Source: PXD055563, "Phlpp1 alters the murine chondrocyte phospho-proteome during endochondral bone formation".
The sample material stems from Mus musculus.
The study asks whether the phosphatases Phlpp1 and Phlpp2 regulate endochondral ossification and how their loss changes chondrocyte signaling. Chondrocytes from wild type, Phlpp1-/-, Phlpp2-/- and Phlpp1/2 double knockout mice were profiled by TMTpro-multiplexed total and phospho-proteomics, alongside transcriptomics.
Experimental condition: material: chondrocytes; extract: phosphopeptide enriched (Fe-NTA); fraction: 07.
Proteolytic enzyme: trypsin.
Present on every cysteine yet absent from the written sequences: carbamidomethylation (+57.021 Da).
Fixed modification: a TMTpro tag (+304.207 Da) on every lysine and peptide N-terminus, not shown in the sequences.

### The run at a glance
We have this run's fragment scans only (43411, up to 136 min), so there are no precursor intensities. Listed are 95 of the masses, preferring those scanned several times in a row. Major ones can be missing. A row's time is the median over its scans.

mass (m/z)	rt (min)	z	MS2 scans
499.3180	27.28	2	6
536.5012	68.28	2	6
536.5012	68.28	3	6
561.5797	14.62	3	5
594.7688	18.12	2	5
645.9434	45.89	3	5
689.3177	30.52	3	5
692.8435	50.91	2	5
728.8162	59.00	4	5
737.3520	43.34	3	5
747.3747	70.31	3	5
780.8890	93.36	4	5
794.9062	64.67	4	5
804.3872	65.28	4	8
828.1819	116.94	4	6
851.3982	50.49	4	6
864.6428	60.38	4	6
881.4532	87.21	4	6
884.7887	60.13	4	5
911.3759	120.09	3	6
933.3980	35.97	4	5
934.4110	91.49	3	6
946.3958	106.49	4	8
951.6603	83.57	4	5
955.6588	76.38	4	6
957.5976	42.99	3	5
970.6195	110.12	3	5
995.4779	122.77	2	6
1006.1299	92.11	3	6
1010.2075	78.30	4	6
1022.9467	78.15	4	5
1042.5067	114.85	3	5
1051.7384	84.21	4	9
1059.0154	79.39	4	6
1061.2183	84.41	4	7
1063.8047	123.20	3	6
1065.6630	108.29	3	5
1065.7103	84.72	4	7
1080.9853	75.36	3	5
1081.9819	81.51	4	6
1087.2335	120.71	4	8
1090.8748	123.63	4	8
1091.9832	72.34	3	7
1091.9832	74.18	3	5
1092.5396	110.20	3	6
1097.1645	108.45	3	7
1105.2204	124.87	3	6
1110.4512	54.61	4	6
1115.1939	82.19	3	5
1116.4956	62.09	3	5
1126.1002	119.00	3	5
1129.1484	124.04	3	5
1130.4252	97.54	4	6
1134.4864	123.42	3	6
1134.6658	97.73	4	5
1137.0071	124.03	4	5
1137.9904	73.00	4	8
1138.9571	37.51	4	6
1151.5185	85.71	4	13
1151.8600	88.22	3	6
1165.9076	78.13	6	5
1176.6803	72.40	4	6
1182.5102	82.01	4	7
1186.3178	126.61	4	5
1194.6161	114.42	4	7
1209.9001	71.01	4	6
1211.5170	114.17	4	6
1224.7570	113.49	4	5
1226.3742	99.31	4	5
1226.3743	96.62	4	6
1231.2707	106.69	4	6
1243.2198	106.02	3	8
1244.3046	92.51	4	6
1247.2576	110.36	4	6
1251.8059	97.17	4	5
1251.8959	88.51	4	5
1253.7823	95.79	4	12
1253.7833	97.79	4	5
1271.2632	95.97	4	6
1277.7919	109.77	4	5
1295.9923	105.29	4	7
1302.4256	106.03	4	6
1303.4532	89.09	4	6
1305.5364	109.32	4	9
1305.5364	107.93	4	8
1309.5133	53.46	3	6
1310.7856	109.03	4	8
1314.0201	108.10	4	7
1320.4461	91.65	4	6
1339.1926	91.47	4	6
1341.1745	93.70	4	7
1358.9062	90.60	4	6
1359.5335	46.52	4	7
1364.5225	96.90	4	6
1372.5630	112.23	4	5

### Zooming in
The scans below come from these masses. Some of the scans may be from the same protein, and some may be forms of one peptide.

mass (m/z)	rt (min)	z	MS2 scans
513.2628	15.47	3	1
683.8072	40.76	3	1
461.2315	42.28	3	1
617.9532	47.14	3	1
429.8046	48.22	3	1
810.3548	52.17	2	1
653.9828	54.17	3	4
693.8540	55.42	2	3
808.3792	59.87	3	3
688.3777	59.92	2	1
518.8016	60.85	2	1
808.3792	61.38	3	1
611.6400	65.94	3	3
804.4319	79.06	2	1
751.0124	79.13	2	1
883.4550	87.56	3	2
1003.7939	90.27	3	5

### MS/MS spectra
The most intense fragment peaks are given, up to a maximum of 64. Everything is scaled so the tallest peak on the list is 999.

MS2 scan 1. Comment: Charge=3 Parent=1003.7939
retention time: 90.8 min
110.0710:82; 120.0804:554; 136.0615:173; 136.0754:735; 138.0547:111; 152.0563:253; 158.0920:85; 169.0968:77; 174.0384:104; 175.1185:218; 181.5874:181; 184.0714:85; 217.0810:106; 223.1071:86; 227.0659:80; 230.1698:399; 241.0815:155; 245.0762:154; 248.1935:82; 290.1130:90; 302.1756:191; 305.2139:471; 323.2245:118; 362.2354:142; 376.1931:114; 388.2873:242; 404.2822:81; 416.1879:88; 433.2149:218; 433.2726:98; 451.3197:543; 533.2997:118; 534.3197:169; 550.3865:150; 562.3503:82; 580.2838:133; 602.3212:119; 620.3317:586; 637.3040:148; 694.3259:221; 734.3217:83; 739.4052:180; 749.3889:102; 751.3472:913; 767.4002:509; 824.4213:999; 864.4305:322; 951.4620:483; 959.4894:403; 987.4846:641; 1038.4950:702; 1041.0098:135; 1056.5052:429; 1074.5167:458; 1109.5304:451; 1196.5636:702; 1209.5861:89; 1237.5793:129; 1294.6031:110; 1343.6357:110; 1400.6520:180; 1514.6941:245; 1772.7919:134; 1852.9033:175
Marked peaks:
120.0804	imm F
136.0754	imm Y
158.0920	y1-NH3+
175.1185	y1+
305.2139	tag ion
362.2354	b1+
376.1931	y4+
416.1879	y5-NH3+
433.2149	y5+
533.2997	b4+
580.2838	y6+
602.3212	b5-H2O+
620.3317	b5+
637.3040	y7+
694.3259	y8+
734.3217	y9-NH3+
739.4052	a6+
749.3889	b6-H2O+
751.3472	y9+
767.4002	b6+
824.4213	b7+
864.4305	y10+
951.4620	y11+
959.4894	a8+
987.4846	b8+
1038.4950	y12+
1056.5052	b9-H2O+
1074.5167	b9+
1109.5304	y13+
1196.5636	y14+
1209.5861	a10+
1237.5793	b10+
1294.6031	b11+
1343.6357	y15+
1400.6520	y16+
1514.6941	y18+
1772.7919	y22+
Top candidate: GGGGSFGYSYGGGSGGGFSASSLGGGFGGGSR [99%]
Protein: Keratin, type I cytoskeletal 9 (KRT9, P35527, Homo sapiens) (or a close relative), a common contaminant

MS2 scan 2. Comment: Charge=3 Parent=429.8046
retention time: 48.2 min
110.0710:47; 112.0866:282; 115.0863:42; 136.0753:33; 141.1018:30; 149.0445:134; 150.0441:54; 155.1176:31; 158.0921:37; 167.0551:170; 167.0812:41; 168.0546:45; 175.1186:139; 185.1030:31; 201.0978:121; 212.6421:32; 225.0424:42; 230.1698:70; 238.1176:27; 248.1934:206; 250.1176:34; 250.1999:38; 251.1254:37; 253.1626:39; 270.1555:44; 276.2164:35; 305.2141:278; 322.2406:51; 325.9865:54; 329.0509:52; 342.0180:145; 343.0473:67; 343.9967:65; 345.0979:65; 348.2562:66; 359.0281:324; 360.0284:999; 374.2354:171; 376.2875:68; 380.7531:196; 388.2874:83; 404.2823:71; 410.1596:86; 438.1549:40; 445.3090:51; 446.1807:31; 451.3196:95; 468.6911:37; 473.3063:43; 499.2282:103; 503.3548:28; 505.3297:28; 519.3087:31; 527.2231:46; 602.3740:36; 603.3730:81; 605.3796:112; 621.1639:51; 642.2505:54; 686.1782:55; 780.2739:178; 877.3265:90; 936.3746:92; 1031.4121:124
Marked peaks: none
Top candidate: no reliable match

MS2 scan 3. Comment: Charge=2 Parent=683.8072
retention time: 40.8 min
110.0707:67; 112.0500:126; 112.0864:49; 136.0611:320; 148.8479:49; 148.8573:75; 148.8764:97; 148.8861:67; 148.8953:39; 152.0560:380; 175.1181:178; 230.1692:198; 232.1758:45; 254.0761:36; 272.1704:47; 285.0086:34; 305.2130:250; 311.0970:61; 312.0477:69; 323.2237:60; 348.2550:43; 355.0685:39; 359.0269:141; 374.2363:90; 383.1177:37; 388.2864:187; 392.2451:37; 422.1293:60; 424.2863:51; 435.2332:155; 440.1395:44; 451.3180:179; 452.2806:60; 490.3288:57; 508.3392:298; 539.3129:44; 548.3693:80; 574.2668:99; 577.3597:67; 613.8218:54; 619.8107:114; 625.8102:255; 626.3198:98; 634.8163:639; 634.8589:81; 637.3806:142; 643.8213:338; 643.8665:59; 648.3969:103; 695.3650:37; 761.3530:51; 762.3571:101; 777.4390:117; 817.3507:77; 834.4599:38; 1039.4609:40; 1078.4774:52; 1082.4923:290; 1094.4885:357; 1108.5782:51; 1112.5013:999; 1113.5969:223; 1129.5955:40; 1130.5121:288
Marked peaks:
112.0864	imm R-NH3
175.1181	y1+
305.2130	tag ion
424.2863	a1+
452.2806	b1+
539.3129	b2+
574.2668	y8+
634.8163	p-H3PO4++
695.3650	b4-H3PO4+
817.3507	y11-H3PO4+
Top candidate: FSS(+79.97)SGGGGGGGR [45%]; FSSS(+79.97)GGGGGGGR [45%]
Too few site-determining ions to place the modification firmly.
Protein: Keratin, type I cytoskeletal 9 (KRT9, P35527, Homo sapiens) (or a close relative), a common contaminant

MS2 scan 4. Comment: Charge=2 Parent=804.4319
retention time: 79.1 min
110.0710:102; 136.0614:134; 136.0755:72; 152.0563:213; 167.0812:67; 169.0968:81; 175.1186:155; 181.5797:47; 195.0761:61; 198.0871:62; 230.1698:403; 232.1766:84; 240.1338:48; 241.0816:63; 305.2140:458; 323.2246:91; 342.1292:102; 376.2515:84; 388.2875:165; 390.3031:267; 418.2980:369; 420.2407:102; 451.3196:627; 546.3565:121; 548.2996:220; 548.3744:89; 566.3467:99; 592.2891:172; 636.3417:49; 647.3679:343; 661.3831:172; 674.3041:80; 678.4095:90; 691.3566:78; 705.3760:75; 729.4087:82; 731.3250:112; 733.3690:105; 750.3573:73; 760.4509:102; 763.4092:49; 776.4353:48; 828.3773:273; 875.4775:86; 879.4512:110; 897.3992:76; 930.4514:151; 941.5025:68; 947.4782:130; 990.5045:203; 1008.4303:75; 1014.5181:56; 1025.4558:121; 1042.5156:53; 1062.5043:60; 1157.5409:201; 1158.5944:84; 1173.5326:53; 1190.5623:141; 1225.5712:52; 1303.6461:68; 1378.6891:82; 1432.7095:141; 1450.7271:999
Marked peaks:
136.0755	imm Y
305.2140	tag ion
390.3031	a1+
418.2980	b1+
451.3196	y1+
546.3565	b2+
566.3467	y2+
661.3831	b3+
729.4087	y3+
879.4512	b4+
930.4514	y4-NH3+
947.4782	y4+
1014.5181	a5+
1042.5156	b5+
1062.5043	y5+
1157.5409	b6+
1173.5326	y6-NH3+
1190.5623	y6+
Top candidate: IQDW(+31.99)YDK [90%]
Protein: Keratin, type I cytoskeletal 9 (KRT9, P35527, Homo sapiens) (or a close relative), a common contaminant

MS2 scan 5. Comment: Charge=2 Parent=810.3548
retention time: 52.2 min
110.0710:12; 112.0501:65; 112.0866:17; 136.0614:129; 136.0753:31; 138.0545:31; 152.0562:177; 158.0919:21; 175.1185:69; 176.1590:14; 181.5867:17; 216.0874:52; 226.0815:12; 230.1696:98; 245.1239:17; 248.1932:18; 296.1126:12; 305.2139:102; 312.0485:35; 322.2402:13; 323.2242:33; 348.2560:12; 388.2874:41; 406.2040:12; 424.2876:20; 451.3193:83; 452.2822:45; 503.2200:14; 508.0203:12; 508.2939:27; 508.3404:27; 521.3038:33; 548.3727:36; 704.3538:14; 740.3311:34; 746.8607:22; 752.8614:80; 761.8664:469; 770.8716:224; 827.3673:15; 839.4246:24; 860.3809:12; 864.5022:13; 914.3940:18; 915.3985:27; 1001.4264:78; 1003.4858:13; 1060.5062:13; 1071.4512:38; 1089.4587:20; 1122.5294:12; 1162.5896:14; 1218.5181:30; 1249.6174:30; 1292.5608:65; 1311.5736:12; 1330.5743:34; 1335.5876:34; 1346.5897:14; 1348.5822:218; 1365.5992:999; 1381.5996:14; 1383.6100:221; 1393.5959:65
Marked peaks:
112.0866	imm R-NH3
136.0753	imm Y
158.0919	y1-NH3+
175.1185	y1+
245.1239	y2-NH3+
305.2139	tag ion
406.2040	y4+
424.2876	a1+
452.2822	b1+
503.2200	y6-NH3+
521.3038	b2-H3PO4+
740.3311	y8+
827.3673	y9+
839.4246	b6-H3PO4+
914.3940	y10+
1001.4264	y11+
Top candidate: FS(+79.97)SSSGYGGGSSR [90%]
Protein: Keratin, type I cytoskeletal 9 (KRT9, P35527, Homo sapiens) (or a close relative), a common contaminant

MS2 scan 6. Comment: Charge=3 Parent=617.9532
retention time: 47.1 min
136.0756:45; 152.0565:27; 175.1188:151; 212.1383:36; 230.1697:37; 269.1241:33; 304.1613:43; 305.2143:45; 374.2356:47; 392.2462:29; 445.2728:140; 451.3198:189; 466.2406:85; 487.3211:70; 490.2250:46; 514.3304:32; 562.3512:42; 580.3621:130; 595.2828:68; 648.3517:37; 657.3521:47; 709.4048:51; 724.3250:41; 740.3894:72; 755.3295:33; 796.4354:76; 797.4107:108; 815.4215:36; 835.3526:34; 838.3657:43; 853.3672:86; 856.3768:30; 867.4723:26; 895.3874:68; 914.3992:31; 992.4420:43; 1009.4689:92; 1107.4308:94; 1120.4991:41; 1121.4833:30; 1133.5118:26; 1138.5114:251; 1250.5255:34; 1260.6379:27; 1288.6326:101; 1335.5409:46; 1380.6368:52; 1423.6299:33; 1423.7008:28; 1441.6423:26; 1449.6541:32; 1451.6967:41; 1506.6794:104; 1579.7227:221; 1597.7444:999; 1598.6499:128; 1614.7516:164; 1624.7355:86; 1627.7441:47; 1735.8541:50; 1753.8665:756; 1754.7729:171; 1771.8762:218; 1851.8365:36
Marked peaks:
136.0756	imm Y
175.1188	y1+
305.2143	tag ion
466.2406	y3+
487.3211	b2-H3PO4+
595.2828	y4+
724.3250	y5+
835.3526	y6-H2O+
853.3672	y6+
992.4420	y7-NH3+
1009.4689	y7+
1120.4991	y8-H2O+
1121.4833	y8-NH3+
1138.5114	y8+
1250.5255	y9-NH3+
1288.6326	b8-H3PO4+
1380.6368	y10+
1451.6967	b9-H3PO4+
1851.8365	p+
Top candidate: S(+79.97)IEEREEEYQR [99%]
Protein: R3H domain-containing protein 2 (R3hdm2, Q80TM6) (or a close relative)

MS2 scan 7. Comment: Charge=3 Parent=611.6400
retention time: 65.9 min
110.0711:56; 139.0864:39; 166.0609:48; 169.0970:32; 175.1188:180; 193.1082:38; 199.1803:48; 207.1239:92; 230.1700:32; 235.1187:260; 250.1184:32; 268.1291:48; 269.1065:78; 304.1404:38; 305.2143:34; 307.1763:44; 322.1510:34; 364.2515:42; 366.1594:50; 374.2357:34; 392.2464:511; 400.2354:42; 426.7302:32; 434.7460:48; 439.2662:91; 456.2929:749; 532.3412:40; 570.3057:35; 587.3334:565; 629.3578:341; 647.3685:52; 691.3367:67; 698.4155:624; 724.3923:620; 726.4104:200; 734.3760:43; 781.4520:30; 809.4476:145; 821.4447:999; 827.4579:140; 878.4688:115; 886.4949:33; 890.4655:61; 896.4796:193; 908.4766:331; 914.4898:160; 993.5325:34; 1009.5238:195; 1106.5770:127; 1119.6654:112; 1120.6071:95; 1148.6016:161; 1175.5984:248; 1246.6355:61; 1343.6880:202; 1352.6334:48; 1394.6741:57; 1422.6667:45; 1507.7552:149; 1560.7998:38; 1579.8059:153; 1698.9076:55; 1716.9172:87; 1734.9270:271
Marked peaks:
110.0711	imm H
169.0970	int PA
175.1188	y1+
207.1239	int PH-CO
235.1187	int PH
269.1065	int HM
304.1404	int SPH-H2O
305.2143	tag ion
322.1510	int SPH
364.2515	a1+
366.1594	int PHM
392.2464	b1+
439.2662	y4-NH3+
456.2929	y4+
532.3412	a3+
570.3057	y5-NH3+
587.3334	y5+
629.3578	b4-H3PO4+
724.3923	y6+
726.4104	b5-H3PO4+
821.4447	y7+
827.4579	b6-H3PO4+
890.4655	y8-H2O+
908.4766	y8+
914.4898	b7-H3PO4+
1009.5238	y9+
1106.5770	y10+
1148.6016	b9-H3PO4+
1175.5984	y11-H3PO4+
1246.6355	y12-H3PO4+
1343.6880	y13-H3PO4+
Top candidate: SPAS(+79.97)PTSPHMPALR [98%]
Protein: Transcription factor SOX-5 (Sox5, P35710)

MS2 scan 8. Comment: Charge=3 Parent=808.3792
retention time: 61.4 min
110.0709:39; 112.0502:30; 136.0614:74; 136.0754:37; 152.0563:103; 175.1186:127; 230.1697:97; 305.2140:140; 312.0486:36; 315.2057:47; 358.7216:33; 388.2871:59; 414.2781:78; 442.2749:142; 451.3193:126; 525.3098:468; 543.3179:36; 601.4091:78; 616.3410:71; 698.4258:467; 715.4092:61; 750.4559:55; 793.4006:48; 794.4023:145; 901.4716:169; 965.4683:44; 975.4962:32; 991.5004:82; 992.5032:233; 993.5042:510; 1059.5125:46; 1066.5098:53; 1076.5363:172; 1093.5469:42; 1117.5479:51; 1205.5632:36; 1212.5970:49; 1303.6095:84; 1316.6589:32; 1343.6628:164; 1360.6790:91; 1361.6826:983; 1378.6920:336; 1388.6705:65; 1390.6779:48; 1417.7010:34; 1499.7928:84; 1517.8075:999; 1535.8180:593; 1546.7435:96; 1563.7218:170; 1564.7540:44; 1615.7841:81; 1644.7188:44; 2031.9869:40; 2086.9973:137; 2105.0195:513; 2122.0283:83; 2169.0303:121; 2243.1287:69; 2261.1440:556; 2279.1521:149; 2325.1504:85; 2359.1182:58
Marked peaks:
136.0754	imm Y
175.1186	y1+
305.2140	tag ion
315.2057	b3++
358.7216	b4++
601.4091	a3+
616.3410	y6-CH4SO+
698.4258	b4-H2O+
715.4092	y7-CH4SO+
901.4716	y9-CH4SO+
965.4683	y9+
1360.6790	b10-H3PO4+
1417.7010	b11-H3PO4+
1546.7435	b12-H3PO4+
1644.7188	b12+
Top candidate: RPASPYGET(+79.97)DGEVAM(+15.99)VTSR [60%]; RPASPYGETDGEVAM(+15.99)VTS(+79.97)R [15%]; RPASPYGETDGEVAM(+15.99)VT(+79.97)SR [5%]; RPAS(+79.97)PYGETDGEVAM(+15.99)VTSR [5%]
Too few site-determining ions to place the modification firmly.
Protein: Transcription factor SOX-5 (Sox5, P35710)

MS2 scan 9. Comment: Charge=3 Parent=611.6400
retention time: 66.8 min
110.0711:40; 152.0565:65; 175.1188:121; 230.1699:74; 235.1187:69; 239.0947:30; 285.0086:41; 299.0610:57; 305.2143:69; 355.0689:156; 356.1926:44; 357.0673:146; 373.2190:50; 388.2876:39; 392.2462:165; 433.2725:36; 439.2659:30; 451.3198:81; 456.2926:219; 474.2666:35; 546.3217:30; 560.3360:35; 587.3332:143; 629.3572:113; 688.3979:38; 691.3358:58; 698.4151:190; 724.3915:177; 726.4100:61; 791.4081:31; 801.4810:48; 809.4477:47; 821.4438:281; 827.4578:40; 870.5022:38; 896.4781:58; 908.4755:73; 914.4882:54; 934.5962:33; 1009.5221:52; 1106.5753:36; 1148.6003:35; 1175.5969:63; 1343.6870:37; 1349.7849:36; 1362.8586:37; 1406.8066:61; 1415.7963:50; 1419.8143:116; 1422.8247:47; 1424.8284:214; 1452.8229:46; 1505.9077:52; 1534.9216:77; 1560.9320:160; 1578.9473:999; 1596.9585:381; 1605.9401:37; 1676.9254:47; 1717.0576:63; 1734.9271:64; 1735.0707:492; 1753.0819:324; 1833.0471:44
The same precursor as scan 7. Shared peaks include scan 7's y1+, y4+, y5+, y6+, y7+, y8+, y9+ and y10+.
Marked peaks:
110.0711	imm H
175.1188	y1+
305.2143	tag ion
392.2462	b1+
439.2659	y4-NH3+
456.2926	y4+
560.3360	b3+
587.3332	y5+
629.3572	b4-H3PO4+
724.3915	y6+
726.4100	b5-H3PO4+
821.4438	y7+
827.4578	b6-H3PO4+
908.4755	y8+
914.4882	b7-H3PO4+
1009.5221	y9+
1106.5753	y10+
1148.6003	b9-H3PO4+
1175.5969	y11-H3PO4+
1343.6870	y13-H3PO4+
Top candidate: SPAS(+79.97)PTSPHMPALR [99%]
Protein: Transcription factor SOX-5 (Sox5, P35710)

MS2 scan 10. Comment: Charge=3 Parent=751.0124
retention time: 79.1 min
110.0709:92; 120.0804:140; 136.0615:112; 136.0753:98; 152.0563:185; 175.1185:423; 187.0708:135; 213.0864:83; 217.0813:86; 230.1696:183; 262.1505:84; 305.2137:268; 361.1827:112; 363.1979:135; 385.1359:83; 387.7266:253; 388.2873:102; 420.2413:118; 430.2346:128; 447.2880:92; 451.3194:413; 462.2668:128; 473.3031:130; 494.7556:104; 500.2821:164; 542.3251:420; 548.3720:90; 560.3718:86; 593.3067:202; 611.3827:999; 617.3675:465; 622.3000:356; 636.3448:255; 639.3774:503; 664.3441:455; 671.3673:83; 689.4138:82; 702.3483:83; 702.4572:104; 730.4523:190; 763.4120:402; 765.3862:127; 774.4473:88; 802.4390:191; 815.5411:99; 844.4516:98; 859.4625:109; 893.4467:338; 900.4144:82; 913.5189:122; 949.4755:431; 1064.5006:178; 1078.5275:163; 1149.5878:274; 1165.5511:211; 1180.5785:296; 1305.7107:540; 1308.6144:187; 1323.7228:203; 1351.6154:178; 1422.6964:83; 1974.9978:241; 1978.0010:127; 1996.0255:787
Marked peaks:
136.0753	imm Y
175.1185	y1+
262.1505	y2+
305.2137	tag ion
363.1979	y3+
462.2668	y4+
473.3031	b2+
542.3251	b3-H3PO4+
593.3067	y5+
639.3774	b4-H3PO4+
664.3441	y6+
763.4120	y7+
802.4390	b5-H3PO4+
859.4625	b6-H3PO4+
900.4144	b5+
949.4755	y9+
1064.5006	y10+
1165.5511	y11+
1351.6154	y13+
Top candidate: PAS(+79.97)PYGETDGEVAMVTSR [99%]
Protein: Transcription factor SOX-5 (Sox5, P35710)

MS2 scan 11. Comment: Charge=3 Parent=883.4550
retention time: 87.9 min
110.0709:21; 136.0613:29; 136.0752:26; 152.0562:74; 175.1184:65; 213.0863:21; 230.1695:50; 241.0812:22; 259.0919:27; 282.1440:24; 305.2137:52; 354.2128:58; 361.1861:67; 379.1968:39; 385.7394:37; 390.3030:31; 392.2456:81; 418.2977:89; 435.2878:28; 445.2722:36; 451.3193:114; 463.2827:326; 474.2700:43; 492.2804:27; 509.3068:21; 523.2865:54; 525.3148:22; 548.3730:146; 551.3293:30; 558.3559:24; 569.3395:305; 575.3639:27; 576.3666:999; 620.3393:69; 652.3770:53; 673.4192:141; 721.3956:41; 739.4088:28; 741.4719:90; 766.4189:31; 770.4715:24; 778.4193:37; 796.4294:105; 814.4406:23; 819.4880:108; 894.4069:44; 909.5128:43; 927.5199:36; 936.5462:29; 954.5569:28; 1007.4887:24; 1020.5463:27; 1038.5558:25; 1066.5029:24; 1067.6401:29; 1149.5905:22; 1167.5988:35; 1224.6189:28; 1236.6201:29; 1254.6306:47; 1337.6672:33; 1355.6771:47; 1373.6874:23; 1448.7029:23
Marked peaks:
175.1184	y1+
241.0812	int EE-H2O
259.0919	int EE
282.1440	int PPS
305.2137	tag ion
354.2128	y3-NH3+
379.1968	int PPPS
392.2456	b1+
435.2878	a2+
445.2722	b2-H2O+
463.2827	b2+
492.2804	int PPPSL
523.2865	int PPSLQ
548.3730	a3+
551.3293	y5-H2O+
558.3559	b3-H2O+
569.3395	y5+
576.3666	b3+
620.3393	int PPPSLQ
652.3770	y6-H3PO4+
673.4192	b4+
739.4088	y7-H3PO4+
770.4715	b5+
796.4294	y8-H3PO4+
894.4069	y8+
909.5128	y9-H3PO4+
936.5462	b7-H2O+
954.5569	b7+
1007.4887	y9+
1038.5558	y10-H3PO4+
1067.6401	b8+
1167.5988	y11-H3PO4+
1254.6306	y12-H3PO4+
1355.6771	y13-H3PO4+
Top candidate: SALPPPSLQTSEELGST(+79.97)PTPVR [95%]
Protein: HBS1-like protein (Hbs1l, Q69ZS7)

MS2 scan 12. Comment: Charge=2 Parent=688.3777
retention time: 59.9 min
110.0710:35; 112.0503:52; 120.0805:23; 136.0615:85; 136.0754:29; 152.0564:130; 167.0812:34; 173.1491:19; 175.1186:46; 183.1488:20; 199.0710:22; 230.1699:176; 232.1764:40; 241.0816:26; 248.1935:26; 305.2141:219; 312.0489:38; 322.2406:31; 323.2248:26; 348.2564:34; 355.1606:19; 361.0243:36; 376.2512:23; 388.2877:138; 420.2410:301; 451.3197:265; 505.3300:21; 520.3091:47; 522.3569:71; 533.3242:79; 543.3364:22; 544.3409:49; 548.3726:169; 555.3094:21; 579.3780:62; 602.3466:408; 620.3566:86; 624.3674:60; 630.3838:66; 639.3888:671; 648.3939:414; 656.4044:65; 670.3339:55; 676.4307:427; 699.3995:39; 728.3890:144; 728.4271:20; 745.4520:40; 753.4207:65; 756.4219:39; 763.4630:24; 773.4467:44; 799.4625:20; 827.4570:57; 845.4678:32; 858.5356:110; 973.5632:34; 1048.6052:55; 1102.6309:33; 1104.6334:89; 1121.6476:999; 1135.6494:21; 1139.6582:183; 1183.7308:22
Marked peaks:
305.2141	tag ion
420.2410	b1+
451.3197	y1+
505.3300	a2+
522.3569	y2+
533.3242	b2+
579.3780	y3+
630.3838	b3+
639.3888	p-H3PO4++
648.3939	y4-H3PO4+
699.3995	b4-H3PO4+
745.4520	y5-H3PO4+
756.4219	b5-H3PO4+
827.4570	b6-H3PO4+
858.5356	y6-H3PO4+
Top candidate: DLPS(+79.97)GAK [15%]; DLPS(+79.97)AGK [10%]
Two adjacent residues could be the other way round.

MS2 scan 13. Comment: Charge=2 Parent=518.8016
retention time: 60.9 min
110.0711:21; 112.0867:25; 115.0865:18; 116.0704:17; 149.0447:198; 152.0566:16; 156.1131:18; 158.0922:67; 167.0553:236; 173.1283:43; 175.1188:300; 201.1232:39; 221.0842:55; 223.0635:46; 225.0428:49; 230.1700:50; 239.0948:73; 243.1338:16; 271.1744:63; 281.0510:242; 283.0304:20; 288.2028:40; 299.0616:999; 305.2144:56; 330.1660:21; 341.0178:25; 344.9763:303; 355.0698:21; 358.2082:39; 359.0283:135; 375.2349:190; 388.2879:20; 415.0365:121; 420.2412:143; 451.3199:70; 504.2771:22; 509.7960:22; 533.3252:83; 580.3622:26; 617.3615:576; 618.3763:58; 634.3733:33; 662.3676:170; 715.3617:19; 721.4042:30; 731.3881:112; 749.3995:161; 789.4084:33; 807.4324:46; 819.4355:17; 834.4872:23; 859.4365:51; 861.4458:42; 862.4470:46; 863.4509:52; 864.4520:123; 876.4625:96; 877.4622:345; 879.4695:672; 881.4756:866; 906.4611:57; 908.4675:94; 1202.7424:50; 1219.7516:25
Marked peaks: none
Top candidate: no reliable match

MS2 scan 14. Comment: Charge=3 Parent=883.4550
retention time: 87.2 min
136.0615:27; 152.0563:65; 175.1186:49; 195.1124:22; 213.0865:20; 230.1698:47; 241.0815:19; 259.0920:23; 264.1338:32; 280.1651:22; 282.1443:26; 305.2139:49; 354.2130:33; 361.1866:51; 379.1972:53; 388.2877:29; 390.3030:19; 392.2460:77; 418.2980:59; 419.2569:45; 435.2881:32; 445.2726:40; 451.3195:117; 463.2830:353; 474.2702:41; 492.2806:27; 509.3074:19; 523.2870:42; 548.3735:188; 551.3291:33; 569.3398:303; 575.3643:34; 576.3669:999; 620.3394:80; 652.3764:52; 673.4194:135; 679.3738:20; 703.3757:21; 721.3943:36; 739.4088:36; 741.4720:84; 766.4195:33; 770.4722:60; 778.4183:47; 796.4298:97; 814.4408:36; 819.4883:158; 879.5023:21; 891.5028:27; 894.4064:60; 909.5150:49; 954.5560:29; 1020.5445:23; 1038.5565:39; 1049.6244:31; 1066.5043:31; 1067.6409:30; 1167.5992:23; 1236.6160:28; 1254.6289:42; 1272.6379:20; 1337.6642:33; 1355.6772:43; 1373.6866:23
The same precursor as scan 11. The peaks in common include scan 11's b3+, b4+, b5+, b7+, b8+, y1+, y5+ and y8+.
Marked peaks:
175.1186	y1+
195.1124	int PP
241.0815	int EE-H2O
259.0920	int EE
264.1338	int PPS-H2O
282.1443	int PPS
305.2139	tag ion
354.2130	y3-NH3+
379.1972	int PPPS
392.2460	b1+
435.2881	a2+
445.2726	b2-H2O+
463.2830	b2+
492.2806	int PPPSL
523.2870	int PPSLQ
548.3735	a3+
551.3291	y5-H2O+
569.3398	y5+
576.3669	b3+
620.3394	int PPPSLQ
652.3764	y6-H3PO4+
673.4194	b4+
739.4088	y7-H3PO4+
770.4722	b5+
796.4298	y8-H3PO4+
894.4064	y8+
909.5150	y9-H3PO4+
954.5560	b7+
1038.5565	y10-H3PO4+
1049.6244	b8-H2O+
1067.6409	b8+
1167.5992	y11-H3PO4+
1254.6289	y12-H3PO4+
1355.6772	y13-H3PO4+
Top candidate: SALPPPSLQTSEELGST(+79.97)PTPVR [95%]
Protein: HBS1-like protein (Hbs1l, Q69ZS7)

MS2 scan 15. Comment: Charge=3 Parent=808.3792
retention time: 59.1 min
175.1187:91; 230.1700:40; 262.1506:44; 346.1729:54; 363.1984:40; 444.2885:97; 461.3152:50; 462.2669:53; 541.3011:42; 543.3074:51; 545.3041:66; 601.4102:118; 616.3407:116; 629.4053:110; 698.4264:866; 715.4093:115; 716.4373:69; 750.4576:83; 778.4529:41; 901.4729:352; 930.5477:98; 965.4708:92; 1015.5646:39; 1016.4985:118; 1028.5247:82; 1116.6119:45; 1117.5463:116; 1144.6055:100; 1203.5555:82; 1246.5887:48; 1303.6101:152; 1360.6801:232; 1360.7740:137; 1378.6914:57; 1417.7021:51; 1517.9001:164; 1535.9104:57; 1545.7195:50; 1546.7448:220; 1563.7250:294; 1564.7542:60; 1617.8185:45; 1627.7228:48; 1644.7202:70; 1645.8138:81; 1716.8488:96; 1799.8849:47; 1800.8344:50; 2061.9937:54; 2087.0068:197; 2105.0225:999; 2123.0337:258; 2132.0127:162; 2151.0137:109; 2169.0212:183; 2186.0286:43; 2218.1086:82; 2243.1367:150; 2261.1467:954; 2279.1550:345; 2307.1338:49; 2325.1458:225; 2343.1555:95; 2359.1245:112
Against scan 10, the neutral mass is about 172.10 Da heavier. The peaks in common include that scan's y1+, y2+, y3+ and y4+.
Marked peaks:
175.1187	y1+
262.1506	y2+
346.1729	y3-NH3+
363.1984	y3+
461.3152	b1+
462.2669	y4+
545.3041	y5-CH4SO+
601.4102	a3+
616.3407	y6-CH4SO+
629.4053	b3+
698.4264	b4-H3PO4+
715.4093	y7-CH4SO+
901.4729	y9-CH4SO+
965.4708	y9+
1015.5646	b7-H3PO4+
1016.4985	y10-CH4SO+
1117.5463	y11-CH4SO+
1144.6055	b8-H3PO4+
1246.5887	y12-CH4SO+
1303.6101	y13-CH4SO+
1360.6801	b10-H3PO4+
1417.7021	b11-H3PO4+
1546.7448	b12-H3PO4+
1563.7250	y15-CH4SO+
1627.7228	y15+
1644.7202	b12+
1645.8138	b13-H3PO4+
1716.8488	b14-H3PO4+
2151.0137	b18-H3PO4+
Top candidate: RPAS(+79.97)PYGETDGEVAM(+15.99)VTSR [80%]; RPASPYGET(+79.97)DGEVAM(+15.99)VTSR [15%]
Too few site-determining ions to place the modification firmly.
Protein: Transcription factor SOX-5 (Sox5, P35710)

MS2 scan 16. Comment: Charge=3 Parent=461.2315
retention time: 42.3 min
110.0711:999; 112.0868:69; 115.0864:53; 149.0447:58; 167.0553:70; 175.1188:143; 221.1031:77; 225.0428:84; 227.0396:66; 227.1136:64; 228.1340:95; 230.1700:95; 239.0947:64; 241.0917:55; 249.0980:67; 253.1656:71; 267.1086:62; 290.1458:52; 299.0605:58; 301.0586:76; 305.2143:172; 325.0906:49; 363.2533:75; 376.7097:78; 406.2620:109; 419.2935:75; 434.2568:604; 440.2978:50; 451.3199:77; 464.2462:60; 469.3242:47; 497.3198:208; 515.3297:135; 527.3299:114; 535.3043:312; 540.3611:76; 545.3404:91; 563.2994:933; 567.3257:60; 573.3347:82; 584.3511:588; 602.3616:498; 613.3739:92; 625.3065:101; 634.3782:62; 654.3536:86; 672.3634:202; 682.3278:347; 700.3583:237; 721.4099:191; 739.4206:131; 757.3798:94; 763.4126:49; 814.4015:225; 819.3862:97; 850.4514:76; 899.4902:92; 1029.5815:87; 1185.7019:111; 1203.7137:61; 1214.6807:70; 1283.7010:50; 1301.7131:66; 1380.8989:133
Marked peaks:
110.0711	imm H
112.0868	imm R-NH3
228.1340	int GGL
249.0980	int EH-H2O
267.1086	int EH
305.2143	tag ion
325.0906	y2-NH3+
406.2620	a1+
434.2568	b1+
440.2978	int GLIR
464.2462	b6++
527.3299	y5-H3PO4+
535.3043	a2+
563.2994	b2+
584.3511	y6-H3PO4+
625.3065	y5+
672.3634	a3+
682.3278	y6+
700.3583	b3+
721.4099	y7-H3PO4+
757.3798	b4+
814.4015	b5+
819.3862	y7+
850.4514	y8-H3PO4+
Top candidate: EEHGGLIRS(+79.97) [99%]
Protein: Splicing factor U2AF 65 kDa subunit (U2af2, P26369)

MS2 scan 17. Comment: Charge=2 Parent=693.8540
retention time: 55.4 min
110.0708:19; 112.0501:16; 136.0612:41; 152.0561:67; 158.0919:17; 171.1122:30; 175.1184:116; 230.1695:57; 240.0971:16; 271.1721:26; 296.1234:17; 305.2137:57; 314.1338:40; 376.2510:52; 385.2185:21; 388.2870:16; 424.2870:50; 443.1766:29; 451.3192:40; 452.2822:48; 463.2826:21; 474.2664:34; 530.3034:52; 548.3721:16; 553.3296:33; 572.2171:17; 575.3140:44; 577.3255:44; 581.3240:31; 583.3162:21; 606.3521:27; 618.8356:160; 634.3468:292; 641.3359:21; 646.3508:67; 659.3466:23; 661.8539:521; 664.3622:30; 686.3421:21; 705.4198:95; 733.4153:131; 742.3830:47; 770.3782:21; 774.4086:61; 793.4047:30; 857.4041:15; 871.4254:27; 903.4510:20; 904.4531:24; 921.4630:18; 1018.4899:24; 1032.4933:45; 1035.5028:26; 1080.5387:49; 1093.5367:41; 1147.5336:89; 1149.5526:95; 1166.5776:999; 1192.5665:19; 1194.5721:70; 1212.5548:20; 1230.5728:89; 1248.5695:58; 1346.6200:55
Marked peaks:
158.0919	y1-NH3+
175.1184	y1+
305.2137	tag ion
385.2185	y3-NH3+
424.2870	a1+
452.2822	b1+
530.3034	y4+
553.3296	a2+
581.3240	b2+
641.3359	y5-H2O+
659.3466	y5+
661.8539	p-CH4SO++
664.3622	b3-CH4SO+
742.3830	y6-CH4SO+
793.4047	b4-CH4SO+
857.4041	b4+
871.4254	y7-CH4SO+
921.4630	b5-CH4SO+
1035.5028	b6-CH4SO+
1194.5721	b7-H2O+
Top candidate: FEM(+15.99)EQNLR [90%]
Protein: Keratin, type I cytoskeletal 9 (KRT9, P35527, Homo sapiens) (or a close relative), a common contaminant

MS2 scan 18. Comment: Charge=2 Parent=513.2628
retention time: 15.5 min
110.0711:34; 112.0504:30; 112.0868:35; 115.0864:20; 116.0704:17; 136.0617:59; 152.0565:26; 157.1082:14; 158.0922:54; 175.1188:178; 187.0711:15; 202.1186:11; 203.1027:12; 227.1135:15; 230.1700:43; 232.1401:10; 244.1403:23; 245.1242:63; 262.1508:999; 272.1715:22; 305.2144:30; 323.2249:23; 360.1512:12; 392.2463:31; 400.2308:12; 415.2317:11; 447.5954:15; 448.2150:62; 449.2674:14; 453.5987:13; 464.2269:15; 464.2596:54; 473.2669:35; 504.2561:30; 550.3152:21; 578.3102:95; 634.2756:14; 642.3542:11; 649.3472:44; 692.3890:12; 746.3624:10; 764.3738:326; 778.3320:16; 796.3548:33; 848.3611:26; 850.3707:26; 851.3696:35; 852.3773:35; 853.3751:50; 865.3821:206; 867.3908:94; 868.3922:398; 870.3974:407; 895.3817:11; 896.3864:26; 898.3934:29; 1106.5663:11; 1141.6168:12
Marked peaks:
112.0868	imm R-NH3
157.1082	y1-H2O+
158.0922	y1-NH3+
175.1188	y1+
187.0711	int GE
244.1403	y2-H2O+
245.1242	y2-NH3+
262.1508	y2+
305.2144	tag ion
360.1512	y3-NH3+
392.2463	b1+
448.2150	y4+
449.2674	b2+
504.2561	p-H2O++
550.3152	a3+
578.3102	b3+
634.2756	y6+
649.3472	b4+
746.3624	b5-H2O+
764.3738	b5+
Top candidate: SGEADSR [99%]
Protein: F-BAR and double SH3 domains protein 1 (Fchsd1, Q6PFY1) (or a close relative)

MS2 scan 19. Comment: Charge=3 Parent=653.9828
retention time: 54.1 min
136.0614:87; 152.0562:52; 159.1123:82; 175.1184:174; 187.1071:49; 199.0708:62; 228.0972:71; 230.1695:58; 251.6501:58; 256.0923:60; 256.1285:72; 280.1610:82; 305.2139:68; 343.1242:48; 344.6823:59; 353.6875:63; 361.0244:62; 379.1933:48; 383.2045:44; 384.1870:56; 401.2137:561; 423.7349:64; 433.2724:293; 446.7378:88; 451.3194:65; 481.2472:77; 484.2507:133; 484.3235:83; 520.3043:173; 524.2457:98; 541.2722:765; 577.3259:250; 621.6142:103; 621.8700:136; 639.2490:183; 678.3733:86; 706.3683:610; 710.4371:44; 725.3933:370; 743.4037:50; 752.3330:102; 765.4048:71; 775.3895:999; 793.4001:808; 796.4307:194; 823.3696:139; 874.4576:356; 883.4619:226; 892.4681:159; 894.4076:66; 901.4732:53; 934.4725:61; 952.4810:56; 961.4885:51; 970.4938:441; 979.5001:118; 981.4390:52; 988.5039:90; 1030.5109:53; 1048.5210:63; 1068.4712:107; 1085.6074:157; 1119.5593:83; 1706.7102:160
Marked peaks:
159.1123	int SV-CO
175.1184	y1+
187.1071	int SV
305.2139	tag ion
383.2045	y3-H2O+
384.1870	y3-NH3+
401.2137	y3+
433.2724	b1+
484.2507	y4-H3PO4+
520.3043	b2+
541.2722	y5-H3PO4+
577.3259	b3+
639.2490	y5+
678.3733	a4+
706.3683	b4+
725.3933	y7-H3PO4+
752.3330	y6+
765.4048	a5+
775.3895	b5-H2O+
793.4001	b5+
796.4307	y8-H3PO4+
823.3696	y7+
874.4576	b6-H2O+
883.4619	y9-H3PO4+
892.4681	b6+
894.4076	y8+
961.4885	b7-H2O+
970.4938	y10-H3PO4+
979.5001	b7+
981.4390	y9+
1048.5210	b8-H2O+
1068.4712	y10+
1119.5593	b9-H2O+
Top candidate: QSGESVSSAALGT(+79.97)PER [99%]
Protein: Transcription factor SOX-5 (Sox5, P35710)

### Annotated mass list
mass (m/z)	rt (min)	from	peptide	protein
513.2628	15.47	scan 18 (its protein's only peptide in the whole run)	SGEADSR	Fchsd1 (or a close relative) (rests on one peptide)
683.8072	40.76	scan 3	FSS(+79.97)SGGGGGGGR (site uncertain)	KRT9 of Homo sapiens (or a close relative), a contaminant
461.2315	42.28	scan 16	EEHGGLIRS(+79.97)	U2af2
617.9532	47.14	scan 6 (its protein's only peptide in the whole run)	S(+79.97)IEEREEEYQR	R3hdm2 (or a close relative) (rests on one peptide)
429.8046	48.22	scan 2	unknown	-
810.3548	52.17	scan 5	FS(+79.97)SSSGYGGGSSR	KRT9 of Homo sapiens (or a close relative), a contaminant
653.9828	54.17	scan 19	QSGESVSSAALGT(+79.97)PER	Sox5
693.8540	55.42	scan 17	FEM(+15.99)EQNLR	KRT9 of Homo sapiens (or a close relative), a contaminant
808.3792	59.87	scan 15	RPAS(+79.97)PYGETDGEVAM(+15.99)VTSR (site uncertain)	Sox5
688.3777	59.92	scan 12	DLPS(+79.97)GAK (only a guess)	-
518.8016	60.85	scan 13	unknown	-
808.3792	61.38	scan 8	RPASPYGET(+79.97)DGEVAM(+15.99)VTSR (site uncertain)	Sox5
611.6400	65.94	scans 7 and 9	SPAS(+79.97)PTSPHMPALR	Sox5
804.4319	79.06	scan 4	IQDW(+31.99)YDK	KRT9 of Homo sapiens (or a close relative), a contaminant
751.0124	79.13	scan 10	PAS(+79.97)PYGETDGEVAMVTSR	Sox5
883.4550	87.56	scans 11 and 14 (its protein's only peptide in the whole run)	SALPPPSLQTSEELGST(+79.97)PTPVR	Hbs1l (rests on one peptide)
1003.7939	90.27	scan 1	GGGGSFGYSYGGGSGGGFSASSLGGGFGGGSR	KRT9 of Homo sapiens (or a close relative), a contaminant

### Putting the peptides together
- Scans 1, 3, 4, 5 and 17: 5 peptides of Keratin, type I cytoskeletal 9 (KRT9, P35527, Homo sapiens), a common contaminant. These scans cover residues 35-59, 64-95, 185-191 and 243-250 of its 623 residues.
- Scans 7, 8, 9, 10, 15 and 19: 4 peptides of Transcription factor SOX-5 (Sox5, P35710). These scans cover residues 18-36, 119-134 and 408-421 of its 763 residues.